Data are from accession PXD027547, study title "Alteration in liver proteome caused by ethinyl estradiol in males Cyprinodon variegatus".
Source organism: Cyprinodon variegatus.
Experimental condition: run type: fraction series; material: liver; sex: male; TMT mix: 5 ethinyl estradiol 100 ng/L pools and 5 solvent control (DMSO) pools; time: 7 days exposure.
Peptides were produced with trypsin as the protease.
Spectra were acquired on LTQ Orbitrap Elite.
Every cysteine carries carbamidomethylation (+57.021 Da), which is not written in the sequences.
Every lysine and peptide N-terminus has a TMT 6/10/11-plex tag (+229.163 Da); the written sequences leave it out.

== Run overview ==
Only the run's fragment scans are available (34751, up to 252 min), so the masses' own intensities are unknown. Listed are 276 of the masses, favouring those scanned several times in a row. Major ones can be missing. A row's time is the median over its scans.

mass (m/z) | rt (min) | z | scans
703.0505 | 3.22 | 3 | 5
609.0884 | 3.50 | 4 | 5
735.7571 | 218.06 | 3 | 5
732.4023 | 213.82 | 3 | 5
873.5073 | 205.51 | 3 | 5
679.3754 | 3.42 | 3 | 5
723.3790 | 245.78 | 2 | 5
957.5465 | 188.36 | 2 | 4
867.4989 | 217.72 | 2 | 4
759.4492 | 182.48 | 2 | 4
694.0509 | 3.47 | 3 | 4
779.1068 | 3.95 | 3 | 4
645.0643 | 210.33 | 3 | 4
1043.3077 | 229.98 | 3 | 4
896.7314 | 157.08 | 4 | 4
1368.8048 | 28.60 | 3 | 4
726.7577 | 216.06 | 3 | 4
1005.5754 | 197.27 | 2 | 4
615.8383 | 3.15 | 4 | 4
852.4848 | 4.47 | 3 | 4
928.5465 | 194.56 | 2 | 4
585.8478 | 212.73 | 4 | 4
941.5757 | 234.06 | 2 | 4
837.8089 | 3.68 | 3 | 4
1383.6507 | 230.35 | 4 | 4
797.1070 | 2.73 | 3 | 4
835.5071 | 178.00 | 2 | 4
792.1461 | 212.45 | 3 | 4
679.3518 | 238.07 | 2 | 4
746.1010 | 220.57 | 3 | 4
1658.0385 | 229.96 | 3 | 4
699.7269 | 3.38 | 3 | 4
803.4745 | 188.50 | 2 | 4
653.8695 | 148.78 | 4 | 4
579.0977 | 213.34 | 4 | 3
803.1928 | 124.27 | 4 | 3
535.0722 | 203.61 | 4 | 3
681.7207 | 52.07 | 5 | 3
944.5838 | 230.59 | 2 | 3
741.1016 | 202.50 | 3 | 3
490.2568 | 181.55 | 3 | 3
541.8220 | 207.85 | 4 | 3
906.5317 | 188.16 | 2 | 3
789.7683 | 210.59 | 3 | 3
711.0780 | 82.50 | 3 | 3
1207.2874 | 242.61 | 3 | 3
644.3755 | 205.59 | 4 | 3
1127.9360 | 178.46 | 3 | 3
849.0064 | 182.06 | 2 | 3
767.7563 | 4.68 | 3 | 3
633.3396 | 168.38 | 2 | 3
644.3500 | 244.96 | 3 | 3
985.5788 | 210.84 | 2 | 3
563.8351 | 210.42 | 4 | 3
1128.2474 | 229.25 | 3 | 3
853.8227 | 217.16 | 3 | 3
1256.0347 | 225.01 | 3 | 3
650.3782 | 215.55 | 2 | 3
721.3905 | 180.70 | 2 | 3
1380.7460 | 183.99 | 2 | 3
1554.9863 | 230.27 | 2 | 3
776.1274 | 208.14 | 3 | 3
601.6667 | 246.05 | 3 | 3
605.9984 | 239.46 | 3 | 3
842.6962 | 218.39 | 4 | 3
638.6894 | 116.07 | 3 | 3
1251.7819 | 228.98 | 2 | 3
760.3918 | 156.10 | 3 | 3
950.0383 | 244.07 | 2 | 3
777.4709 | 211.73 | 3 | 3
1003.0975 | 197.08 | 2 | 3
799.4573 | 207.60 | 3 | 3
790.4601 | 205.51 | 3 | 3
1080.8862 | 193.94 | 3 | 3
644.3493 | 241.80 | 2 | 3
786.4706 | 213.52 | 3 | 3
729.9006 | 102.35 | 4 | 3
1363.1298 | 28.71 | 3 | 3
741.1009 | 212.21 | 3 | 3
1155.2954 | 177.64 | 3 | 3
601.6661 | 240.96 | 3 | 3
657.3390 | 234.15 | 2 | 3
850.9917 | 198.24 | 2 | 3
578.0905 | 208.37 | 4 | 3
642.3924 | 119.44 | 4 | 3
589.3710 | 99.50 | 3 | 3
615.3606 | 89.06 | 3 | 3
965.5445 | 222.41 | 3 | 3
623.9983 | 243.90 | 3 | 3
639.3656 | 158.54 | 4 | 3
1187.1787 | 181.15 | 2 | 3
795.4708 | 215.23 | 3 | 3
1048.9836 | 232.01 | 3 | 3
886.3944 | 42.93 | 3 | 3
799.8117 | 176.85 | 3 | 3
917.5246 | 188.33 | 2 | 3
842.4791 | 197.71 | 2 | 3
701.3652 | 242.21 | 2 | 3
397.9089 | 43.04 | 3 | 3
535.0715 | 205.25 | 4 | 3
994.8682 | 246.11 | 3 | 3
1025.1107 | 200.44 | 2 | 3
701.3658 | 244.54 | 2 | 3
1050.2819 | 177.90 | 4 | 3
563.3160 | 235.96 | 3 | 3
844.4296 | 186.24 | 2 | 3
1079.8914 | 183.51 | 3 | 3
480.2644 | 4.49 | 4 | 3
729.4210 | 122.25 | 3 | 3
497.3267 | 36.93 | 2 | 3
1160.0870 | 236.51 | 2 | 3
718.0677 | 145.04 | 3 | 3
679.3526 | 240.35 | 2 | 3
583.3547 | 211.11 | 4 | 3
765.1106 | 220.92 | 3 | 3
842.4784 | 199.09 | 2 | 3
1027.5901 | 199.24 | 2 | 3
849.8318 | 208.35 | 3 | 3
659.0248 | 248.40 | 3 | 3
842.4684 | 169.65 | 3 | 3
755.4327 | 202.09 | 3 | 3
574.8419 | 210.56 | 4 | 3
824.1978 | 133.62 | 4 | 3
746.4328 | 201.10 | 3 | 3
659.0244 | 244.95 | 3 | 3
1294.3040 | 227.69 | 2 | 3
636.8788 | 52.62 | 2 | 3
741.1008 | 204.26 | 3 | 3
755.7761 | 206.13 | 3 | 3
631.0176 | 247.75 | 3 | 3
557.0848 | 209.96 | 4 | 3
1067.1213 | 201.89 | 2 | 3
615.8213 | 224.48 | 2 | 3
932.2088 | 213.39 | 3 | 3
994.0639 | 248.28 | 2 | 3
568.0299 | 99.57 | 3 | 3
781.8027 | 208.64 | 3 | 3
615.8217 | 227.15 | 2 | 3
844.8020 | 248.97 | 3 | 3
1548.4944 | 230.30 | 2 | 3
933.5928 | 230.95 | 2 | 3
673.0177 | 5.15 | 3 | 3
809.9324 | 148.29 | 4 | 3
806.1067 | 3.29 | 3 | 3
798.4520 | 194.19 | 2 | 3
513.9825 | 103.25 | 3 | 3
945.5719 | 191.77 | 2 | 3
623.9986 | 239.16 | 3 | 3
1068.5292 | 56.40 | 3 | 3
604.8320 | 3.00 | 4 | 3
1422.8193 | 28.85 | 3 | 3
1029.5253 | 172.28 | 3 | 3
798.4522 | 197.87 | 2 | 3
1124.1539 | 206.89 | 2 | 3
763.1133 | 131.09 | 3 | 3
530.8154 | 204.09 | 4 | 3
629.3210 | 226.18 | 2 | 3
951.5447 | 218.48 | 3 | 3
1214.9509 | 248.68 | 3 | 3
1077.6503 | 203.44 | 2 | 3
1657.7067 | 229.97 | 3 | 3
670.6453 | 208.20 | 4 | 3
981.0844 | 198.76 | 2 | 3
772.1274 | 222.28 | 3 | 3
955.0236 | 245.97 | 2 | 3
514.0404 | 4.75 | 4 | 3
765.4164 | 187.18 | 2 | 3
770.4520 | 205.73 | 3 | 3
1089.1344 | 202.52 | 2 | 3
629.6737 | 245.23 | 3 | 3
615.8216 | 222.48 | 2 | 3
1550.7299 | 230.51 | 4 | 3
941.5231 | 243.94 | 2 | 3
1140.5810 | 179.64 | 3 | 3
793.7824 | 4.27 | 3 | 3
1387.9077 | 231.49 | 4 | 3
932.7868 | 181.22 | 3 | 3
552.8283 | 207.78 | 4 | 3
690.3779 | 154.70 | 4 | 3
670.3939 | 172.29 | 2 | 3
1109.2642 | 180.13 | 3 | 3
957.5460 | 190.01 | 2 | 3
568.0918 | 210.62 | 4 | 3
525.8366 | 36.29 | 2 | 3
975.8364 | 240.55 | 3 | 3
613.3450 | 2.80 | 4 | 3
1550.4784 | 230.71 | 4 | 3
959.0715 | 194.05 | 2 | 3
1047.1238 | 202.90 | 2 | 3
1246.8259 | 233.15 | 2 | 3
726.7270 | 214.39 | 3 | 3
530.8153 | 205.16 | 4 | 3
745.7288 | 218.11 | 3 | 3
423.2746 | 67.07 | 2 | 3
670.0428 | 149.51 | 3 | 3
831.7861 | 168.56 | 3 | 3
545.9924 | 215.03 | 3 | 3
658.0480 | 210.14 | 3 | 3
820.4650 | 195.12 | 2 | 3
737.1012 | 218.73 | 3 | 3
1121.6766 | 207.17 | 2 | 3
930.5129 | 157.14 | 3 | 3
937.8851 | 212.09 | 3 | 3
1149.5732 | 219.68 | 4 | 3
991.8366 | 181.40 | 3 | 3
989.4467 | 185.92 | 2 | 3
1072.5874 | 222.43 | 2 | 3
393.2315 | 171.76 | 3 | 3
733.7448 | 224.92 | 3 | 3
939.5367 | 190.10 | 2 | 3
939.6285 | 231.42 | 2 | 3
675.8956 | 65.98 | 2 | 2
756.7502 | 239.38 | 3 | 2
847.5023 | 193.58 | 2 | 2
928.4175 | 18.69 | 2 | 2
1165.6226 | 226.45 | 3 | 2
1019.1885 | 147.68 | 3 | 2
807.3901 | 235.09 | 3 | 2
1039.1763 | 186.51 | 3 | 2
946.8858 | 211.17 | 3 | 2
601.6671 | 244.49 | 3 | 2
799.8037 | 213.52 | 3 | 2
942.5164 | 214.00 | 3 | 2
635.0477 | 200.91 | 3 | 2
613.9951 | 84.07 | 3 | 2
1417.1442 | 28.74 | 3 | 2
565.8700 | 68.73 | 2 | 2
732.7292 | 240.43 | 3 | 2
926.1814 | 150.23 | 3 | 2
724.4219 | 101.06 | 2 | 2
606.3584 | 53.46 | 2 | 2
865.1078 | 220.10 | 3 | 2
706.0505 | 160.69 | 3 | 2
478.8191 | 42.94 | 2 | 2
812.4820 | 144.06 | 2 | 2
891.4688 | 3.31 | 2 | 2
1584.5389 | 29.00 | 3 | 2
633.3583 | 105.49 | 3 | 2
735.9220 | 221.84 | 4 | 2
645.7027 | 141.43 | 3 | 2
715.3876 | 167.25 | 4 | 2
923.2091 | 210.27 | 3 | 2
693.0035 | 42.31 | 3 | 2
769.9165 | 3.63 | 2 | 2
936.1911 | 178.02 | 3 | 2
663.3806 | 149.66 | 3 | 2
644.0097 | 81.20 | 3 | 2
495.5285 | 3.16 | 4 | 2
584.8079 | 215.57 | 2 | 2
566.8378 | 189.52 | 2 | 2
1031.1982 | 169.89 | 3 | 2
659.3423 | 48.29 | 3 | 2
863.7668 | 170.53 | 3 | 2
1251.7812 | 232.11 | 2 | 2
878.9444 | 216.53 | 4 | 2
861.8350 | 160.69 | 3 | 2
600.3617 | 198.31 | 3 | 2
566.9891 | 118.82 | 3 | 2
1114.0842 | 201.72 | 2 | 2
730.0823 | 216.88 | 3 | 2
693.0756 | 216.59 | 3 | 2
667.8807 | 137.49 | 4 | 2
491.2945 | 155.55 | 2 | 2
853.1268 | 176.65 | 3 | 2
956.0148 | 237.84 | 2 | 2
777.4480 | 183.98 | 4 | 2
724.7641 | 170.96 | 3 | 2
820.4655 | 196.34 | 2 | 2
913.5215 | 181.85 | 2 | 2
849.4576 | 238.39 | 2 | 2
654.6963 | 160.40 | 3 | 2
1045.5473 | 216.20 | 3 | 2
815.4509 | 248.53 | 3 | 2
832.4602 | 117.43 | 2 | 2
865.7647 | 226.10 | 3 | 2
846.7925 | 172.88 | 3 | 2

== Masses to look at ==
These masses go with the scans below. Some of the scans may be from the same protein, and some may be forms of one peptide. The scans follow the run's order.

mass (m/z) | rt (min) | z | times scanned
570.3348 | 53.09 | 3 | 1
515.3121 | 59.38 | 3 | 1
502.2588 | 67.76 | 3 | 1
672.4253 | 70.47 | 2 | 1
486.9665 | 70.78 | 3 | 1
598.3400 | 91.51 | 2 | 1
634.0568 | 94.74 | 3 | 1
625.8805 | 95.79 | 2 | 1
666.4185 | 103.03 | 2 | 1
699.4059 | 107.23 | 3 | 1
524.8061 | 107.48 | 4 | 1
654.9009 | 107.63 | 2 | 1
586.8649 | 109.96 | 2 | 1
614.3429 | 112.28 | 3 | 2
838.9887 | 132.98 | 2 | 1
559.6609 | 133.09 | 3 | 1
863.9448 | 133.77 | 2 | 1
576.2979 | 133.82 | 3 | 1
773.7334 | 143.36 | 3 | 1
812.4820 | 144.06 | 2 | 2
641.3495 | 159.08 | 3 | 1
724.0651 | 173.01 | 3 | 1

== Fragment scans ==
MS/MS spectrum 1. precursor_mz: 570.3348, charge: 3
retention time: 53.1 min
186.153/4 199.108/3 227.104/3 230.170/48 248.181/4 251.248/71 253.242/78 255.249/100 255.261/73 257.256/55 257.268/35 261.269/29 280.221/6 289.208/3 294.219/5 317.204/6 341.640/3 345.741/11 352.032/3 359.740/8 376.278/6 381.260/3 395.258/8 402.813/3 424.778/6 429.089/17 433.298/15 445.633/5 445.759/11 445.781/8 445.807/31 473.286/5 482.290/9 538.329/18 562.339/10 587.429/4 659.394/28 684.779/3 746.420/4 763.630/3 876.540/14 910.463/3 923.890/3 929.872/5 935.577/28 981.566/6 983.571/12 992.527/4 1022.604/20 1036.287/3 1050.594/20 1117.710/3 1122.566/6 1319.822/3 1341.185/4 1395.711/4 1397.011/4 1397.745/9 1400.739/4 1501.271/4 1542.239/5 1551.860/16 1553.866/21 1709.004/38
Best candidate: KMASSSPEGK
Confidence: 90%
Fragment annotation: 230.170 intact tag | 294.219 b1 2+ | 359.740 b2 2+ | 376.278 y1 | 395.258 b3 2+ | 433.298 y2 | 473.286 b5-H2O 2+ | 482.290 b5 2+ | 562.339 y3 | 587.429 b1 | 659.394 y4 | 746.420 y5 | 876.540 b4 | 1022.604 a6 | 1050.594 b6 | 1122.566 y9

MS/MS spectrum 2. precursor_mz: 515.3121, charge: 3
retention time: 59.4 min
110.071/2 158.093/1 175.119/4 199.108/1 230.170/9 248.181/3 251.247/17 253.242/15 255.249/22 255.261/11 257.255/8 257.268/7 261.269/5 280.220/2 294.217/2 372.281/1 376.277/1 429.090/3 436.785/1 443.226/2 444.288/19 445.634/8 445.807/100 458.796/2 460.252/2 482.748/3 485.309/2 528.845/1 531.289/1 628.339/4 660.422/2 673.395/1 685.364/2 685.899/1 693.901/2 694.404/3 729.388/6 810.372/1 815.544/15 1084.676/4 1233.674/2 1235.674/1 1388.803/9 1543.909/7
Best candidate: KLDTPAPTSR
Confidence: 90%
Fragment annotation: 158.093 y1-NH3 | 175.119 y1 | 230.170 intact tag | 294.217 b1 2+ | 443.226 y4-NH3 | 458.796 b4 2+ | 460.252 y4 | 531.289 y5 | 628.339 y6 | 729.388 y7 | 815.544 b3 | 1084.676 b6

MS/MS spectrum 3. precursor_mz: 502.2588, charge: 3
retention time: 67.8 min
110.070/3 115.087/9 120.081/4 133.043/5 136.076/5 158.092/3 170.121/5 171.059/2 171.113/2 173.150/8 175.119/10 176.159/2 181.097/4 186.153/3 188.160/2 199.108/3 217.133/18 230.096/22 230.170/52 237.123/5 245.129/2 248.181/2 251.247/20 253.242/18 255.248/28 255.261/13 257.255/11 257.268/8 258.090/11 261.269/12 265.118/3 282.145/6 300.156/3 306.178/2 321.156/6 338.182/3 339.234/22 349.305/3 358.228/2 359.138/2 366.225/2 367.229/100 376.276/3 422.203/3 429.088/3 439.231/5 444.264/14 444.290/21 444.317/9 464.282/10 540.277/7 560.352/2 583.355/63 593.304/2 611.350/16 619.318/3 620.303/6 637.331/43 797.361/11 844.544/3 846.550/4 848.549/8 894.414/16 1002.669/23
Best candidate: HPFPCPTTYR
Confidence: 99%
Fragment annotation: 110.070 immonium H | 120.081 immonium F | 133.043 immonium C(cam) | 136.076 immonium Y | 158.092 y1-NH3 | 171.113 int. PT-CO | 175.119 y1 | 181.097 int. PT-H2O | 199.108 int. PT | 217.133 int. PF-CO | 230.096 int. PC-CO | 230.170 intact tag | 237.123 int. TY-CO | 245.129 int. PF | 258.090 int. PC | 265.118 int. TY | 282.145 int. PTT-H2O | 300.156 int. PTT | 306.178 b3 2+ | 321.156 y2-NH3 | 338.182 y2 | 339.234 a1 | 359.138 int. CPT | 367.229 b1 | 422.203 y3-NH3 | 439.231 y3 | 464.282 b2 | 540.277 y4 | 583.355 a3 | 611.350 b3 | 619.318 y5-H2O | 620.303 y5-NH3 | 637.331 y5 | 797.361 y6 | 894.414 y7

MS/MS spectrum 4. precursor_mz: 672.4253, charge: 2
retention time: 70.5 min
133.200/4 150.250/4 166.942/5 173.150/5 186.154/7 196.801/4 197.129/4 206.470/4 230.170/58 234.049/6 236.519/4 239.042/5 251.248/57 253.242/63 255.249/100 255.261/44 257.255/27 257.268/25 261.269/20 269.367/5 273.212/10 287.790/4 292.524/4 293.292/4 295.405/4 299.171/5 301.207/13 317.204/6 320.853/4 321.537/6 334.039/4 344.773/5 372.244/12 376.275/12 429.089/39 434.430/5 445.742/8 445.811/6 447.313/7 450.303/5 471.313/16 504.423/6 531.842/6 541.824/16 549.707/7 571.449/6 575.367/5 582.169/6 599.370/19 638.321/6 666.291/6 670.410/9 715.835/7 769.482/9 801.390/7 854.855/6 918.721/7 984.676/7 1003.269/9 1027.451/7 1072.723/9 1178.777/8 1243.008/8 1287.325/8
Best candidate: AAVQAVQAK
Confidence: 90%
Fragment annotation: 230.170 intact tag | 273.212 a1 | 301.207 b1 | 372.244 b2 | 376.275 y1 | 447.313 y2 | 471.313 b3 | 575.367 y3 | 599.370 b4 | 670.410 b5 | 769.482 b6

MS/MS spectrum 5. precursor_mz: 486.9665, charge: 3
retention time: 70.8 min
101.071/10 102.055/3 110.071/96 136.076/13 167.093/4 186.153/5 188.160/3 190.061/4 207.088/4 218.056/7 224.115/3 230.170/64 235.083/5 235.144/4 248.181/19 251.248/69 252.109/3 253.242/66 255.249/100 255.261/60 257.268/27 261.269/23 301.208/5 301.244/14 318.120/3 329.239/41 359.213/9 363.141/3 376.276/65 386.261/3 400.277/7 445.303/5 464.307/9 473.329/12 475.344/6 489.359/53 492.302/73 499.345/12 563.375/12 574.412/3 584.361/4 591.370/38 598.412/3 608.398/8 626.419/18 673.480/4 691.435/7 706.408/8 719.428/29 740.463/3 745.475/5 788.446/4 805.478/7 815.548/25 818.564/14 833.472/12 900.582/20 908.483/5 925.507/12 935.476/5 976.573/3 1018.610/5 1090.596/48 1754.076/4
Best candidate: VYVQNHLK
Confidence: 99%
Fragment annotation: 101.071 immonium Q | 110.071 immonium H | 136.076 immonium Y | 230.170 intact tag | 301.244 a1 | 329.239 b1 | 376.276 y1 | 464.307 a2 | 489.359 y2 | 492.302 b2 | 563.375 a3 | 591.370 b3 | 626.419 y3 | 691.435 a4 | 719.428 b4 | 740.463 y4 | 805.478 a5 | 833.472 b5

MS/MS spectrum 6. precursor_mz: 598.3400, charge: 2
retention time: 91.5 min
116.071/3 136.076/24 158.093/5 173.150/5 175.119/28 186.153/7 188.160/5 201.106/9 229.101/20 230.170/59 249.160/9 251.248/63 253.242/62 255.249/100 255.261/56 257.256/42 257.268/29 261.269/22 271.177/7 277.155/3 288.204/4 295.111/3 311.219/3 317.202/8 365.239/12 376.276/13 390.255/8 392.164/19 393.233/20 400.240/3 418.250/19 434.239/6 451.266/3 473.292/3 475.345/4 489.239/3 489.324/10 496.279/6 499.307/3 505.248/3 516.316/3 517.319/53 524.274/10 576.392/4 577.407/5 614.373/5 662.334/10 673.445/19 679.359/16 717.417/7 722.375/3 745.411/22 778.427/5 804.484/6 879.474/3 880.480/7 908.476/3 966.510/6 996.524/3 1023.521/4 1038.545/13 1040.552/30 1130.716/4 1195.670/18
Best candidate: STVPMYIR
Confidence: 99%
Fragment annotation: 136.076 immonium Y | 158.093 y1-NH3 | 175.119 y1 | 230.170 intact tag | 271.177 y2-NH3 | 288.204 y2 | 317.202 b1 | 390.255 a2 | 392.164 int. PMY | 400.240 b2-H2O | 418.250 b2 | 434.239 y3-NH3 | 451.266 y3 | 489.324 a3 | 499.307 b3-H2O | 505.248 int. PMYI | 517.319 b3 | 614.373 b4 | 662.334 y5-NH3 | 679.359 y5 | 717.417 a5 | 745.411 b5 | 778.427 y6 | 879.474 y7 | 880.480 a6 | 908.476 b6 | 1195.670 prec

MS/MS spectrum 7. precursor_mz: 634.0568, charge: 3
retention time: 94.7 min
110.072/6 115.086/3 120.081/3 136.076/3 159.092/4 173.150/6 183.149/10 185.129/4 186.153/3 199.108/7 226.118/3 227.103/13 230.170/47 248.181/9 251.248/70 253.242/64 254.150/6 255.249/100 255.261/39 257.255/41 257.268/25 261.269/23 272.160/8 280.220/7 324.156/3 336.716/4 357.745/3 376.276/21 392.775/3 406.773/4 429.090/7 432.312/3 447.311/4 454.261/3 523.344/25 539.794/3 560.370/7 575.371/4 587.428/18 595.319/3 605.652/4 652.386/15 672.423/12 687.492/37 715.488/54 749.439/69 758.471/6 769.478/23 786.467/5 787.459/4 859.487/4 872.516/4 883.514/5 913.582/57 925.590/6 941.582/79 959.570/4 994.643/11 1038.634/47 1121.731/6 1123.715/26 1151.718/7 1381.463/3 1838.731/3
Best candidate: KQPEPIPEFK
Confidence: 99%
Fragment annotation: 120.081 immonium F | 230.170 intact tag | 324.156 int. PEP | 376.276 y1 | 406.773 b3 2+ | 523.344 y2 | 587.428 b1 | 652.386 y3 | 687.492 a2 | 715.488 b2 | 749.439 y4 | 913.582 a4 | 941.582 b4 | 959.570 y6 | 1038.634 b5 | 1151.718 b6

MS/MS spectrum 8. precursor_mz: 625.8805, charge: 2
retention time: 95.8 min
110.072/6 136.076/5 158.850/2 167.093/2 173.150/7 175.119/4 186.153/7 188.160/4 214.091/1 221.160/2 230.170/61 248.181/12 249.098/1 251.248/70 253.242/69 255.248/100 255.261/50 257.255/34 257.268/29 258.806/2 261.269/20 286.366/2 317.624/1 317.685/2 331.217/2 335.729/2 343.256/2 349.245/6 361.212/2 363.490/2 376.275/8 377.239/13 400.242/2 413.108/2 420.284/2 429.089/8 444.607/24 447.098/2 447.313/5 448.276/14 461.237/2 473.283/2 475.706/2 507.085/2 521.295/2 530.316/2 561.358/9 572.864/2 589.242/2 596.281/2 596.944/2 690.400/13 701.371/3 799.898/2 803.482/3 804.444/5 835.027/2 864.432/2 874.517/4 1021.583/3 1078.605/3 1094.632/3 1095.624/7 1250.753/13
Best candidate: FAIENAK
Confidence: 90%
Fragment annotation: 230.170 intact tag | 349.245 a1 | 376.275 y1 | 377.239 b1 | 420.284 a2 | 447.313 y2 | 448.276 b2 | 561.358 b3 | 690.400 b4 | 803.482 y5 | 804.444 b5 | 874.517 y6 | 1250.753 prec

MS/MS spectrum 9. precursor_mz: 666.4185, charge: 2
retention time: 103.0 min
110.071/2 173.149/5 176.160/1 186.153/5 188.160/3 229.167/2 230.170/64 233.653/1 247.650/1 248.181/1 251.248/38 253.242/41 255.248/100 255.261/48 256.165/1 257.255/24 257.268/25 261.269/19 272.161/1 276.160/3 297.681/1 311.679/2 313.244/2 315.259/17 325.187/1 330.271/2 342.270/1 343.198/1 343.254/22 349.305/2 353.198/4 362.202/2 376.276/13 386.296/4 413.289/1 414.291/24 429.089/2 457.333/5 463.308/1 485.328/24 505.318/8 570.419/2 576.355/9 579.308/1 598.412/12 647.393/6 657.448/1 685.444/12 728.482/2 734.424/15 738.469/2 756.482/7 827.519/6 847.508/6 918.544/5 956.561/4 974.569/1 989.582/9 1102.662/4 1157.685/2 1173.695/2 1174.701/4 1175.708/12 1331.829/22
Best candidate: LAALSAAEK
Confidence: 99%
Fragment annotation: 230.170 intact tag | 256.165 int. AAL | 272.161 int. ALS | 315.259 a1 | 343.198 int. AALS | 343.254 b1 | 376.276 y1 | 386.296 a2 | 414.291 b2 | 457.333 a3 | 485.328 b3 | 505.318 y2 | 570.419 a4 | 576.355 y3 | 598.412 b4 | 647.393 y4 | 657.448 a5 | 685.444 b5 | 728.482 a6 | 734.424 y5 | 738.469 b6-H2O | 756.482 b6 | 827.519 b7 | 847.508 y6 | 918.544 y7 | 956.561 b8 | 989.582 y8 | 1331.829 prec

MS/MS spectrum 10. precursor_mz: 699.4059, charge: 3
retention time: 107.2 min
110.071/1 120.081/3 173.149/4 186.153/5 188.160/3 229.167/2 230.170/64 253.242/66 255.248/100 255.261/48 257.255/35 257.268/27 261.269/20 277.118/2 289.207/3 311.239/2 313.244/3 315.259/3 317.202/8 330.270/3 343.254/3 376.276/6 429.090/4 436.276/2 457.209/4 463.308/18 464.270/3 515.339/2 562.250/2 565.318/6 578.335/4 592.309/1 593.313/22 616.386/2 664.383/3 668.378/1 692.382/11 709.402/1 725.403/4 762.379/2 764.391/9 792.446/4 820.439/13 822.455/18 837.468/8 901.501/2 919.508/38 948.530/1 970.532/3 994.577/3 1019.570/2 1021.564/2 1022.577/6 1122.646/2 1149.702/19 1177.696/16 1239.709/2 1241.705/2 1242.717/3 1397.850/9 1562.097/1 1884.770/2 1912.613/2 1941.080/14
Best candidate: SFEVQKPPFDSK
Confidence: 99%
Fragment annotation: 120.081 immonium F | 230.170 intact tag | 289.207 a1 | 317.202 b1 | 376.276 y1 | 436.276 a2 | 457.209 int. PPFD | 463.308 y2 | 464.270 b2 | 565.318 a3 | 578.335 y3 | 593.313 b3 | 664.383 a4 | 692.382 b4 | 725.403 y4 | 792.446 a5 | 820.439 b5 | 822.455 y5 | 901.501 y6-H2O | 919.508 y6 | 1149.702 a6 | 1177.696 b6

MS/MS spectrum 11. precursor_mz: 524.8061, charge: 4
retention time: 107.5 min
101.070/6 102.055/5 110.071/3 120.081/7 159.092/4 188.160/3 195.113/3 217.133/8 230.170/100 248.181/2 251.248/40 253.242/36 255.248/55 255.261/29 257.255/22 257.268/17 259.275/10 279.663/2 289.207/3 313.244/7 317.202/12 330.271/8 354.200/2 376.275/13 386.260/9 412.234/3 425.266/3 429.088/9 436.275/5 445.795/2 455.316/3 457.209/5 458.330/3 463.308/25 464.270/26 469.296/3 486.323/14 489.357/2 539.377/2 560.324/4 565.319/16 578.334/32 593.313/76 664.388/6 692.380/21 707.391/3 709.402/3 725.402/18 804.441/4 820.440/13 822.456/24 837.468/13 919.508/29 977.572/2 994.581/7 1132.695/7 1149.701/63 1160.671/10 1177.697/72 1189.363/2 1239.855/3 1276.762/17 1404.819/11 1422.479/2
The same neutral mass as scan 10, in a different charge state and at about the same time. Recurring here: scan 10's b5, b6, y1, y2, y3, y4, y5 and y6.
Best candidate: SFEVQKPPFDSK
Confidence: 99%
Fragment annotation: 101.070 immonium Q | 102.055 immonium E | 120.081 immonium F | 195.113 int. PP | 230.170 intact tag | 289.207 a1 | 317.202 b1 | 354.200 y4-H2O 2+ | 376.275 y1 | 436.275 a2 | 455.316 int. KP | 457.209 int. PPFD | 458.330 int. QK-CO | 463.308 y2 | 464.270 b2 | 486.323 int. QK | 560.324 y3-H2O | 565.319 a3 | 578.334 y3 | 593.313 b3 | 664.388 a4 | 692.380 b4 | 707.391 y4-H2O | 725.402 y4 | 804.441 y5-H2O | 820.440 b5 | 822.456 y5 | 919.508 y6 | 1149.701 a6 | 1160.671 b6-NH3 | 1177.697 b6 | 1276.762 y7 | 1404.819 y8

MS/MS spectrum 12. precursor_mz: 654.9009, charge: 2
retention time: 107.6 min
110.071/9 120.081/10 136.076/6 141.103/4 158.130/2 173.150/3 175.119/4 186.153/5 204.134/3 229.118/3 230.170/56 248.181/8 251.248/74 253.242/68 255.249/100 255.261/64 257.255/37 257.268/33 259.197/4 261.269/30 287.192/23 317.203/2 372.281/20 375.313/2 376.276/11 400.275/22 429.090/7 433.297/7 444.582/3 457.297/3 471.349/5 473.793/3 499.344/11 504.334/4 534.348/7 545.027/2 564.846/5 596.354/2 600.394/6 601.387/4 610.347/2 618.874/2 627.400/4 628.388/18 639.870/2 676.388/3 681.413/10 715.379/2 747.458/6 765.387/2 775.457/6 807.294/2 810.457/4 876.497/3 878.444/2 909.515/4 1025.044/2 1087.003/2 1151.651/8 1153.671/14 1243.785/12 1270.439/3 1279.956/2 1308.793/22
Best candidate: GIVEFTGK
Confidence: 99%
Fragment annotation: 120.081 immonium F | 230.170 intact tag | 259.197 a1 | 287.192 b1 | 372.281 a2 | 376.276 y1 | 400.275 b2 | 433.297 y2 | 471.349 a3 | 499.344 b3 | 534.348 y3 | 600.394 a4 | 628.388 b4 | 681.413 y4 | 747.458 a5 | 775.457 b5 | 810.457 y5 | 876.497 b6 | 1308.793 prec

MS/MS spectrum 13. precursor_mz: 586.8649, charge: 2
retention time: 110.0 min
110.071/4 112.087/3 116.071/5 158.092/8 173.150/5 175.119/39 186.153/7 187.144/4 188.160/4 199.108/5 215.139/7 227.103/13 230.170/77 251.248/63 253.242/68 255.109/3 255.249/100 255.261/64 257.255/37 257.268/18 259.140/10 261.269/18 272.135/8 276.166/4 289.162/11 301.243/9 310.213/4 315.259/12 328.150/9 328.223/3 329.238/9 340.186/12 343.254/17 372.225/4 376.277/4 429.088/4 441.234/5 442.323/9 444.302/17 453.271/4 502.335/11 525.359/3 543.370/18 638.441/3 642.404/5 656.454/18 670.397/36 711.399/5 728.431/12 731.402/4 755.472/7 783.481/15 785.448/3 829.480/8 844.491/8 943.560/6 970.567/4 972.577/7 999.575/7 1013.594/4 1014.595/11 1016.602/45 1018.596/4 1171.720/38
Best candidate: VLTLVENR
Confidence: 99%
Fragment annotation: 112.087 immonium R-NH3 | 158.092 y1-NH3 | 175.119 y1 | 230.170 intact tag | 259.140 y4 2+ | 272.135 y2-NH3 | 289.162 y2 | 301.243 a1 | 329.238 b1 | 442.323 b2 | 525.359 b3-H2O | 543.370 b3 | 638.441 b4-H2O | 656.454 b4 | 731.402 y6 | 844.491 y7
Probably mixed in: ITPELLTR (2+, m/z 586.37): 276.166 y2 | 444.302 b2 | 502.335 y4 | 670.397 b4 | 728.431 y6 | 783.481 b5 | 829.480 y7

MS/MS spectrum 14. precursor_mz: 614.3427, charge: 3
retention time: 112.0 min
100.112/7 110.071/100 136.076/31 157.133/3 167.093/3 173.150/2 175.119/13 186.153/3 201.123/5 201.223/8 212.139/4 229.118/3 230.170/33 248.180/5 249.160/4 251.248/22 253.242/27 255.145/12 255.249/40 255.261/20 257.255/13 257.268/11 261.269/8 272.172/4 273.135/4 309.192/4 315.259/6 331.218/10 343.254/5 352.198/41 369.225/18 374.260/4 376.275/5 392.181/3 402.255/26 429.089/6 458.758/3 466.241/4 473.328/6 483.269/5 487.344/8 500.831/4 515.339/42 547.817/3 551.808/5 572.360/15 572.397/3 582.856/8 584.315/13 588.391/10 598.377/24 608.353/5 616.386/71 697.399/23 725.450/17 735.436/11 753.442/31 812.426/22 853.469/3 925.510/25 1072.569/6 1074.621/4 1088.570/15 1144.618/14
Best candidate: TALTHYLDITNPPR
Confidence: 99%
Fragment annotation: 110.071 immonium H | 136.076 immonium Y | 175.119 y1 | 201.123 int. LD-CO | 229.118 int. LD | 230.170 intact tag | 255.145 y2-NH3 | 272.172 y2 | 331.218 b1 | 352.198 y3-NH3 | 369.225 y3 | 374.260 a2 | 392.181 int. YLD | 402.255 b2 | 458.758 b6 2+ | 466.241 y4-NH3 | 483.269 y4 | 487.344 a3 | 515.339 b3 | 584.315 y5 | 588.391 a4 | 598.377 b4-H2O | 616.386 b4 | 697.399 y6 | 725.450 a5 | 735.436 b5-H2O | 753.442 b5 | 812.426 y7 | 925.510 y8 | 1088.570 y9 | 1144.618 b8

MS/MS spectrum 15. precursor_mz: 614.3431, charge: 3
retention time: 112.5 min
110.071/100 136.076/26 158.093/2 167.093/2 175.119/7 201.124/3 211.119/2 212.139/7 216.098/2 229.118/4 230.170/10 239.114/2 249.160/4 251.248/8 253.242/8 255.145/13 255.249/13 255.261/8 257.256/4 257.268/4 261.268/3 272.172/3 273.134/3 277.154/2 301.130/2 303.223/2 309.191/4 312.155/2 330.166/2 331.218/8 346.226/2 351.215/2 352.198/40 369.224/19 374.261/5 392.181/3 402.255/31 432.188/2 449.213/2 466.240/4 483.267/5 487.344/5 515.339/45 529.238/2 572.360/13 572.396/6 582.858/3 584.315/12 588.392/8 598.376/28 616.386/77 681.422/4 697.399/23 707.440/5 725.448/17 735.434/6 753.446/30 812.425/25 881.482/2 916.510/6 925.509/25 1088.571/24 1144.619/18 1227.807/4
The same precursor as scan 14. Recurring here: that scan's y2, y3, y4, y5, y6, y7, y8 and y9.
Best candidate: TALTHYLDITNPPR
Confidence: 99%
Fragment annotation: 110.071 immonium H | 136.076 immonium Y | 158.093 y1-NH3 | 175.119 y1 | 201.124 int. LD-CO | 211.119 int. TH-CO | 216.098 int. TN | 229.118 int. LD | 230.170 intact tag | 239.114 int. TH | 249.160 int. YL-CO | 255.145 y2-NH3 | 272.172 y2 | 273.134 int. HY-CO | 277.154 int. YL | 301.130 int. HY | 303.223 a1 | 312.155 int. DIT-H2O | 330.166 int. DIT | 331.218 b1 | 351.215 y3-H2O | 352.198 y3-NH3 | 369.224 y3 | 374.261 a2 | 392.181 int. YLD | 402.255 b2 | 466.240 y4-NH3 | 483.267 y4 | 487.344 a3 | 515.339 b3 | 529.238 int. HYLD | 584.315 y5 | 588.392 a4 | 598.376 b4-H2O | 616.386 b4 | 697.399 y6 | 725.448 a5 | 735.434 b5-H2O | 753.446 b5 | 812.425 y7 | 916.510 b6 | 925.509 y8 | 1088.571 y9 | 1144.619 b8

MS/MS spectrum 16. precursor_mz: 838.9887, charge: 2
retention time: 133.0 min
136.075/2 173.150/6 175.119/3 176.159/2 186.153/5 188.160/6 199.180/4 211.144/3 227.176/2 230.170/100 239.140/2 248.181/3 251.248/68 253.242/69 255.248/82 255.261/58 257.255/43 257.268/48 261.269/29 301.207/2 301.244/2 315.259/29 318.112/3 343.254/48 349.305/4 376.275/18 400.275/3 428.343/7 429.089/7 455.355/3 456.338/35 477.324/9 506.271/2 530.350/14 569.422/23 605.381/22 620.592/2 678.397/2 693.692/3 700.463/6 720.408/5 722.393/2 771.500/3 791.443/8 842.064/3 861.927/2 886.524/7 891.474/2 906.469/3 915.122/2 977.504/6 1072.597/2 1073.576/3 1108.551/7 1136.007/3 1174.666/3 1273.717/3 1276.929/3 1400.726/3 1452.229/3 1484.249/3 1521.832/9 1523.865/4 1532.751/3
Best candidate: LILMADADGATK
Confidence: 99%
Fragment annotation: 230.170 intact tag | 315.259 a1 | 318.112 int. MAD | 343.254 b1 | 376.275 y1 | 428.343 a2 | 456.338 b2 | 477.324 y2 | 530.350 y3-H2O | 569.422 b3 | 605.381 y4 | 700.463 b4 | 720.408 y5 | 771.500 b5 | 791.443 y6 | 886.524 b6 | 906.469 y7 | 977.504 y8 | 1072.597 b8 | 1108.551 y9

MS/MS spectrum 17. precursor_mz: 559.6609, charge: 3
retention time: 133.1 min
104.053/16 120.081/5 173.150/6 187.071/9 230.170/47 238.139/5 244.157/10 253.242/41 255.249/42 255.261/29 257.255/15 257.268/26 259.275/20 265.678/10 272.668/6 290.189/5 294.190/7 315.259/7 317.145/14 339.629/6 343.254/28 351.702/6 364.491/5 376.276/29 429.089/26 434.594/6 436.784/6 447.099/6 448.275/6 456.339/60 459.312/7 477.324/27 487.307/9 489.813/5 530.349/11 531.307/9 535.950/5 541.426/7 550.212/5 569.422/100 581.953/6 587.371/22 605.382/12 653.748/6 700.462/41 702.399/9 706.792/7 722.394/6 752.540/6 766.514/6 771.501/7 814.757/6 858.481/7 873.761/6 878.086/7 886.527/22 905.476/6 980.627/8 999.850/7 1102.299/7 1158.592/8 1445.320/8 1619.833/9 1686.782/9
Same neutral mass as scan 16, in a different charge state and at about the same time. Shared peaks include scan 16's b2, b3, b4, b5, b6, y1, y2 and y4.
Best candidate: LILMADADGATK
Confidence: 99%
Fragment annotation: 104.053 immonium M | 187.071 int. AD | 230.170 intact tag | 265.678 y3-H2O 2+ | 294.190 y4-H2O 2+ | 315.259 a1 | 343.254 b1 | 351.702 y5-H2O 2+ | 376.276 y1 | 456.339 b2 | 459.312 y2-H2O | 477.324 y2 | 530.349 y3-H2O | 541.426 a3 | 569.422 b3 | 587.371 y4-H2O | 605.382 y4 | 700.462 b4 | 702.399 y5-H2O | 771.501 b5 | 886.527 b6

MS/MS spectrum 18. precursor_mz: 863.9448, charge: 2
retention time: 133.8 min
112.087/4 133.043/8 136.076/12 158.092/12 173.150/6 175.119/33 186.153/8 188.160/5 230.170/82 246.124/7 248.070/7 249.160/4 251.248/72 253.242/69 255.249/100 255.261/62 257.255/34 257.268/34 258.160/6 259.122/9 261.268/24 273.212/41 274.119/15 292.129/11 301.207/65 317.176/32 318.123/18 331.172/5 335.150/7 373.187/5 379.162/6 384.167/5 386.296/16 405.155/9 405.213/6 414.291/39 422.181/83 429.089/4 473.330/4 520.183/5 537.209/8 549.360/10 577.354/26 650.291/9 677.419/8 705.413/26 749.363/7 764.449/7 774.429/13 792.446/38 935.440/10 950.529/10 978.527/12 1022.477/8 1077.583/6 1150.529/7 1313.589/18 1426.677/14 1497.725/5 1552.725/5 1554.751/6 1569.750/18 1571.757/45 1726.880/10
Best candidate: ALYQSWVLDSCR
Confidence: 99%
Fragment annotation: 112.087 immonium R-NH3 | 133.043 immonium C(cam) | 136.076 immonium Y | 158.092 y1-NH3 | 175.119 y1 | 230.170 intact tag | 246.124 int. SW-CO | 248.070 int. SC | 273.212 a1 | 274.119 int. SW | 292.129 int. YQ | 301.207 b1 | 318.123 y2-NH3 | 335.150 y2 | 373.187 int. SWV | 379.162 int. YQS | 386.296 a2 | 405.155 y3-NH3 | 405.213 int. LYQ | 414.291 b2 | 422.181 y3 | 520.183 y4-NH3 | 537.209 y4 | 549.360 a3 | 577.354 b3 | 650.291 y5 | 677.419 a4 | 705.413 b4 | 749.363 y6 | 764.449 a5 | 774.429 b5-H2O | 792.446 b5 | 935.440 y7 | 950.529 a6 | 978.527 b6 | 1022.477 y8 | 1077.583 b7 | 1150.529 y9 | 1313.589 y10 | 1426.677 y11 | 1726.880 prec

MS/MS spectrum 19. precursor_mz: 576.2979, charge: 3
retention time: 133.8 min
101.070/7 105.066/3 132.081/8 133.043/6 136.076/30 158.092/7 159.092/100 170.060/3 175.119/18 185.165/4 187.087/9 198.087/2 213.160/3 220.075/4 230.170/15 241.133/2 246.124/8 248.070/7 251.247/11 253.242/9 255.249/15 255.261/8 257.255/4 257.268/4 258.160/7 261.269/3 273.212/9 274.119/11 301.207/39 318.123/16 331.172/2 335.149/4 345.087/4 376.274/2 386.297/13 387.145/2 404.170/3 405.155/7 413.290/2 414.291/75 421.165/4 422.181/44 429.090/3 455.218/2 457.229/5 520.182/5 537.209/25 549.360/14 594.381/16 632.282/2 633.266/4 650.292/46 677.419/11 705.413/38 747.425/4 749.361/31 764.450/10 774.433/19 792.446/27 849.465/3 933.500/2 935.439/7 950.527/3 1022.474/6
The same neutral mass as scan 18, at another charge and at about the same time. Recurring here: that scan's y1, y2, y3, y4, y5, y6, y7 and y8.
Best candidate: ALYQSWVLDSCR
Confidence: 99%
Fragment annotation: 101.070 immonium Q | 133.043 immonium C(cam) | 136.076 immonium Y | 158.092 y1-NH3 | 159.092 immonium W | 175.119 y1 | 185.165 int. VL-CO | 213.160 int. VL | 220.075 int. SC-CO | 230.170 intact tag | 246.124 int. SW-CO | 248.070 int. SC | 273.212 a1 | 274.119 int. SW | 301.207 b1 | 318.123 y2-NH3 | 335.149 y2 | 386.297 a2 | 404.170 y3-H2O | 405.155 y3-NH3 | 414.291 b2 | 422.181 y3 | 520.182 y4-NH3 | 537.209 y4 | 549.360 a3 | 632.282 y5-H2O | 633.266 y5-NH3 | 650.292 y5 | 677.419 a4 | 705.413 b4 | 749.361 y6 | 764.450 a5 | 774.433 b5-H2O | 792.446 b5 | 935.439 y7 | 1022.474 y8

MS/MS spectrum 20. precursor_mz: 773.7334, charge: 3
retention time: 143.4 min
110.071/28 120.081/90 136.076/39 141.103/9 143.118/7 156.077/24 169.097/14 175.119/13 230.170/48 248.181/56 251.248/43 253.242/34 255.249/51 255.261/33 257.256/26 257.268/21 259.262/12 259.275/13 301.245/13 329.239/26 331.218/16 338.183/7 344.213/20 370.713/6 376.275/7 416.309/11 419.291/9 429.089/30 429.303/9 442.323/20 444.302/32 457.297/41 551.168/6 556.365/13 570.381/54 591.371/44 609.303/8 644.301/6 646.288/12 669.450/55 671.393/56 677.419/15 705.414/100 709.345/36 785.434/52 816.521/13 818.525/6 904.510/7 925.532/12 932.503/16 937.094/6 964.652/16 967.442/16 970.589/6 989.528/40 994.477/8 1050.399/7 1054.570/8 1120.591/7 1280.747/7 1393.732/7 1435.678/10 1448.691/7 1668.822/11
Best candidate: NIIVFYGSQTGTAEEFASR
Confidence: 90%
Fragment annotation: 120.081 immonium F | 136.076 immonium Y | 175.119 y1 | 230.170 intact tag | 344.213 b1 | 429.303 a2 | 457.297 b2 | 570.381 b3 | 609.303 y5 | 669.450 b4 | 816.521 b5 | 967.442 y9

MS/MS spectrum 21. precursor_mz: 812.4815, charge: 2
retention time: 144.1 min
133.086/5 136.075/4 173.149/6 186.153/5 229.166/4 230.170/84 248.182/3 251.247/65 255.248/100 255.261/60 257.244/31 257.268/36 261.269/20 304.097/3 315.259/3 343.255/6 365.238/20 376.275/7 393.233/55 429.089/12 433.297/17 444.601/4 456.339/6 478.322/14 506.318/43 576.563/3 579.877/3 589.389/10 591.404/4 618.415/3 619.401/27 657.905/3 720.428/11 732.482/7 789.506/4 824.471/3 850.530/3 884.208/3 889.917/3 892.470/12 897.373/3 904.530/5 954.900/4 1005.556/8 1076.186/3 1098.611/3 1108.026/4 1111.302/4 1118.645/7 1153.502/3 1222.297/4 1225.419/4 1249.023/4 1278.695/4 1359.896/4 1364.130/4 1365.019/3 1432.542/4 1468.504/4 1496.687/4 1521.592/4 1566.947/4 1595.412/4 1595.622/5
Best candidate: YIIIGDMGVGK
Confidence: 99%
Fragment annotation: 136.075 immonium Y | 230.170 intact tag | 304.097 int. GDM | 365.238 a1 | 376.275 y1 | 393.233 b1 | 433.297 y2 | 478.322 a2 | 506.318 b2 | 589.389 y4 | 591.404 a3 | 619.401 b3 | 720.428 y5 | 732.482 b4 | 789.506 b5 | 892.470 y7 | 904.530 b6 | 1005.556 y8 | 1118.645 y9

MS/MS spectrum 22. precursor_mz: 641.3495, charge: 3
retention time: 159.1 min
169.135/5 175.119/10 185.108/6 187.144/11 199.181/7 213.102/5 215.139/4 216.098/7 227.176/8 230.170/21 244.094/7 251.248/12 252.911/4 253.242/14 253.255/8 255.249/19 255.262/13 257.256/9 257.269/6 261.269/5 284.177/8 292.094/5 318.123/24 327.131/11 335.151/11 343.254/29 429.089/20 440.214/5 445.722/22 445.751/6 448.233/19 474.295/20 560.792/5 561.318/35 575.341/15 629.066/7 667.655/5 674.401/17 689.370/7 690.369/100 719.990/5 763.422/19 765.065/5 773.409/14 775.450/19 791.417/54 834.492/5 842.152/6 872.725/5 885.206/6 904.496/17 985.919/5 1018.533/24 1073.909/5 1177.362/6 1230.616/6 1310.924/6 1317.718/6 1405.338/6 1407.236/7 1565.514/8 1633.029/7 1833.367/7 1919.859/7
Best candidate: LMTDTINETILLCR
Confidence: 99%
Fragment annotation: 175.119 y1 | 187.144 int. TI-CO | 199.181 int. IL-CO | 215.139 int. TI | 216.098 int. NE-CO | 227.176 int. IL | 230.170 intact tag | 244.094 int. NE | 318.123 y2-NH3 | 335.151 y2 | 343.254 b1 | 448.233 y3 | 474.295 b2 | 561.318 y4 | 575.341 b3 | 674.401 y5 | 690.369 b4 | 763.422 a5 | 773.409 b5-H2O | 775.450 y6 | 791.417 b5 | 904.496 b6 | 1230.616 b9-H2O

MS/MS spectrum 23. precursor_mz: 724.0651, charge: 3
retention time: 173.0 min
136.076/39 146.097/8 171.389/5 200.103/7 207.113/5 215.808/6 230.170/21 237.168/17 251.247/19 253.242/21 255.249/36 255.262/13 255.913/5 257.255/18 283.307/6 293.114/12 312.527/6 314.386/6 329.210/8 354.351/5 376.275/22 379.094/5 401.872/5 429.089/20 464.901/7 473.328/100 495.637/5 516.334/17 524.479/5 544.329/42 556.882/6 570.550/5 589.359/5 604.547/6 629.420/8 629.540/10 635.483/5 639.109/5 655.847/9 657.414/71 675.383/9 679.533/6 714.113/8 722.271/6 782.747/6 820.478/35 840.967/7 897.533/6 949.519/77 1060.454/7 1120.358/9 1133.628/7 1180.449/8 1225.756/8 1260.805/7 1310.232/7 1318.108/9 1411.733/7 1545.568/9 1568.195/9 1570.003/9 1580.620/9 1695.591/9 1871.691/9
Best candidate: TNVLYELAQYASDPK
Confidence: 99%
Fragment annotation: 136.076 immonium Y | 200.103 int. AQ | 230.170 intact tag | 237.168 y2 2+ | 293.114 int. YE | 376.275 y1 | 473.328 y2 | 516.334 a3 | 544.329 b3 | 629.420 a4 | 657.414 b4 | 675.383 y4 | 820.478 b5 | 949.519 b6

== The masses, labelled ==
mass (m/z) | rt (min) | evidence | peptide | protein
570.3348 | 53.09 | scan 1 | KMASSSPEGK | POR
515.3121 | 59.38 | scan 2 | KLDTPAPTSR | POR
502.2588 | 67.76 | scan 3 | HPFPCPTTYR | POR
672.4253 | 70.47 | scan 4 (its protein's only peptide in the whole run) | AAVQAVQAK | Guanylate kinase (A0A3Q2GN93) (rests on one peptide)
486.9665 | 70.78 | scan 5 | VYVQNHLK | POR
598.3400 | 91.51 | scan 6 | STVPMYIR | POR
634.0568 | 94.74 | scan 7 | KQPEPIPEFK | POR
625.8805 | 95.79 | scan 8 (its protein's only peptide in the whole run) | FAIENAK | Tryptophan--tRNA ligase, cytoplasmic (A0A3Q2D3W6) (rests on one peptide)
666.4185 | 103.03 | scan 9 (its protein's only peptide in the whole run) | LAALSAAEK | 5-formyltetrahydrofolate cyclo-ligase (A0A3Q2DNC6) (rests on one peptide)
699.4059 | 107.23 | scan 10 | SFEVQKPPFDSK | POR
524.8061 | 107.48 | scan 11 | SFEVQKPPFDSK | POR
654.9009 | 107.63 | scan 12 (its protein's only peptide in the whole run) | GIVEFTGK | Non-POU domain containing, octamer-binding (A0A3Q2CCZ7) (rests on one peptide)
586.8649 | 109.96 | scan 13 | VLTLVENR | Dolichyl-phosphate beta-glucosyltransferase (A0A3Q2DZY3)
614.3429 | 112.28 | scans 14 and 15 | TALTHYLDITNPPR | POR
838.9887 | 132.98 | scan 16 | LILMADADGATK | Dolichyl-phosphate beta-glucosyltransferase (A0A3Q2DZY3)
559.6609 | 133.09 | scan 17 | LILMADADGATK | Dolichyl-phosphate beta-glucosyltransferase (A0A3Q2DZY3)
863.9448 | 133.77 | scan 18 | ALYQSWVLDSCR | POR
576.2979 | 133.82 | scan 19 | ALYQSWVLDSCR | POR
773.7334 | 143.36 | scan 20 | NIIVFYGSQTGTAEEFASR | POR
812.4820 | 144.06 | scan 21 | YIIIGDMGVGK | Ras-related protein Rab-14 (A0A3Q2EJ22)
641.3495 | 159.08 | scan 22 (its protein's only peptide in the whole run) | LMTDTINETILLCR | Asparagine--tRNA ligase, cytoplasmic (A0A3Q2CLR7) (rests on one peptide)
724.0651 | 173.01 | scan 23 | TNVLYELAQYASDPK | POR

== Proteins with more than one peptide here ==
- Scans 1, 2, 3, 5, 6, 7, 10, 11, 14, 15, 18, 19, 20 and 23: 11 peptides of NADPH--cytochrome P450 reductase (POR, A0A3Q2CN51). These scans cover residues 46-65, 79-97, 269-280, 360-398, 405-426, 505-512 and 601-608 of its 676 residues.
- Scans 13, 16 and 17: 2 peptides of Dolichyl-phosphate beta-glucosyltransferase (A0A3Q2DZY3). These scans cover residues 132-139 and 156-167 of its 322 residues.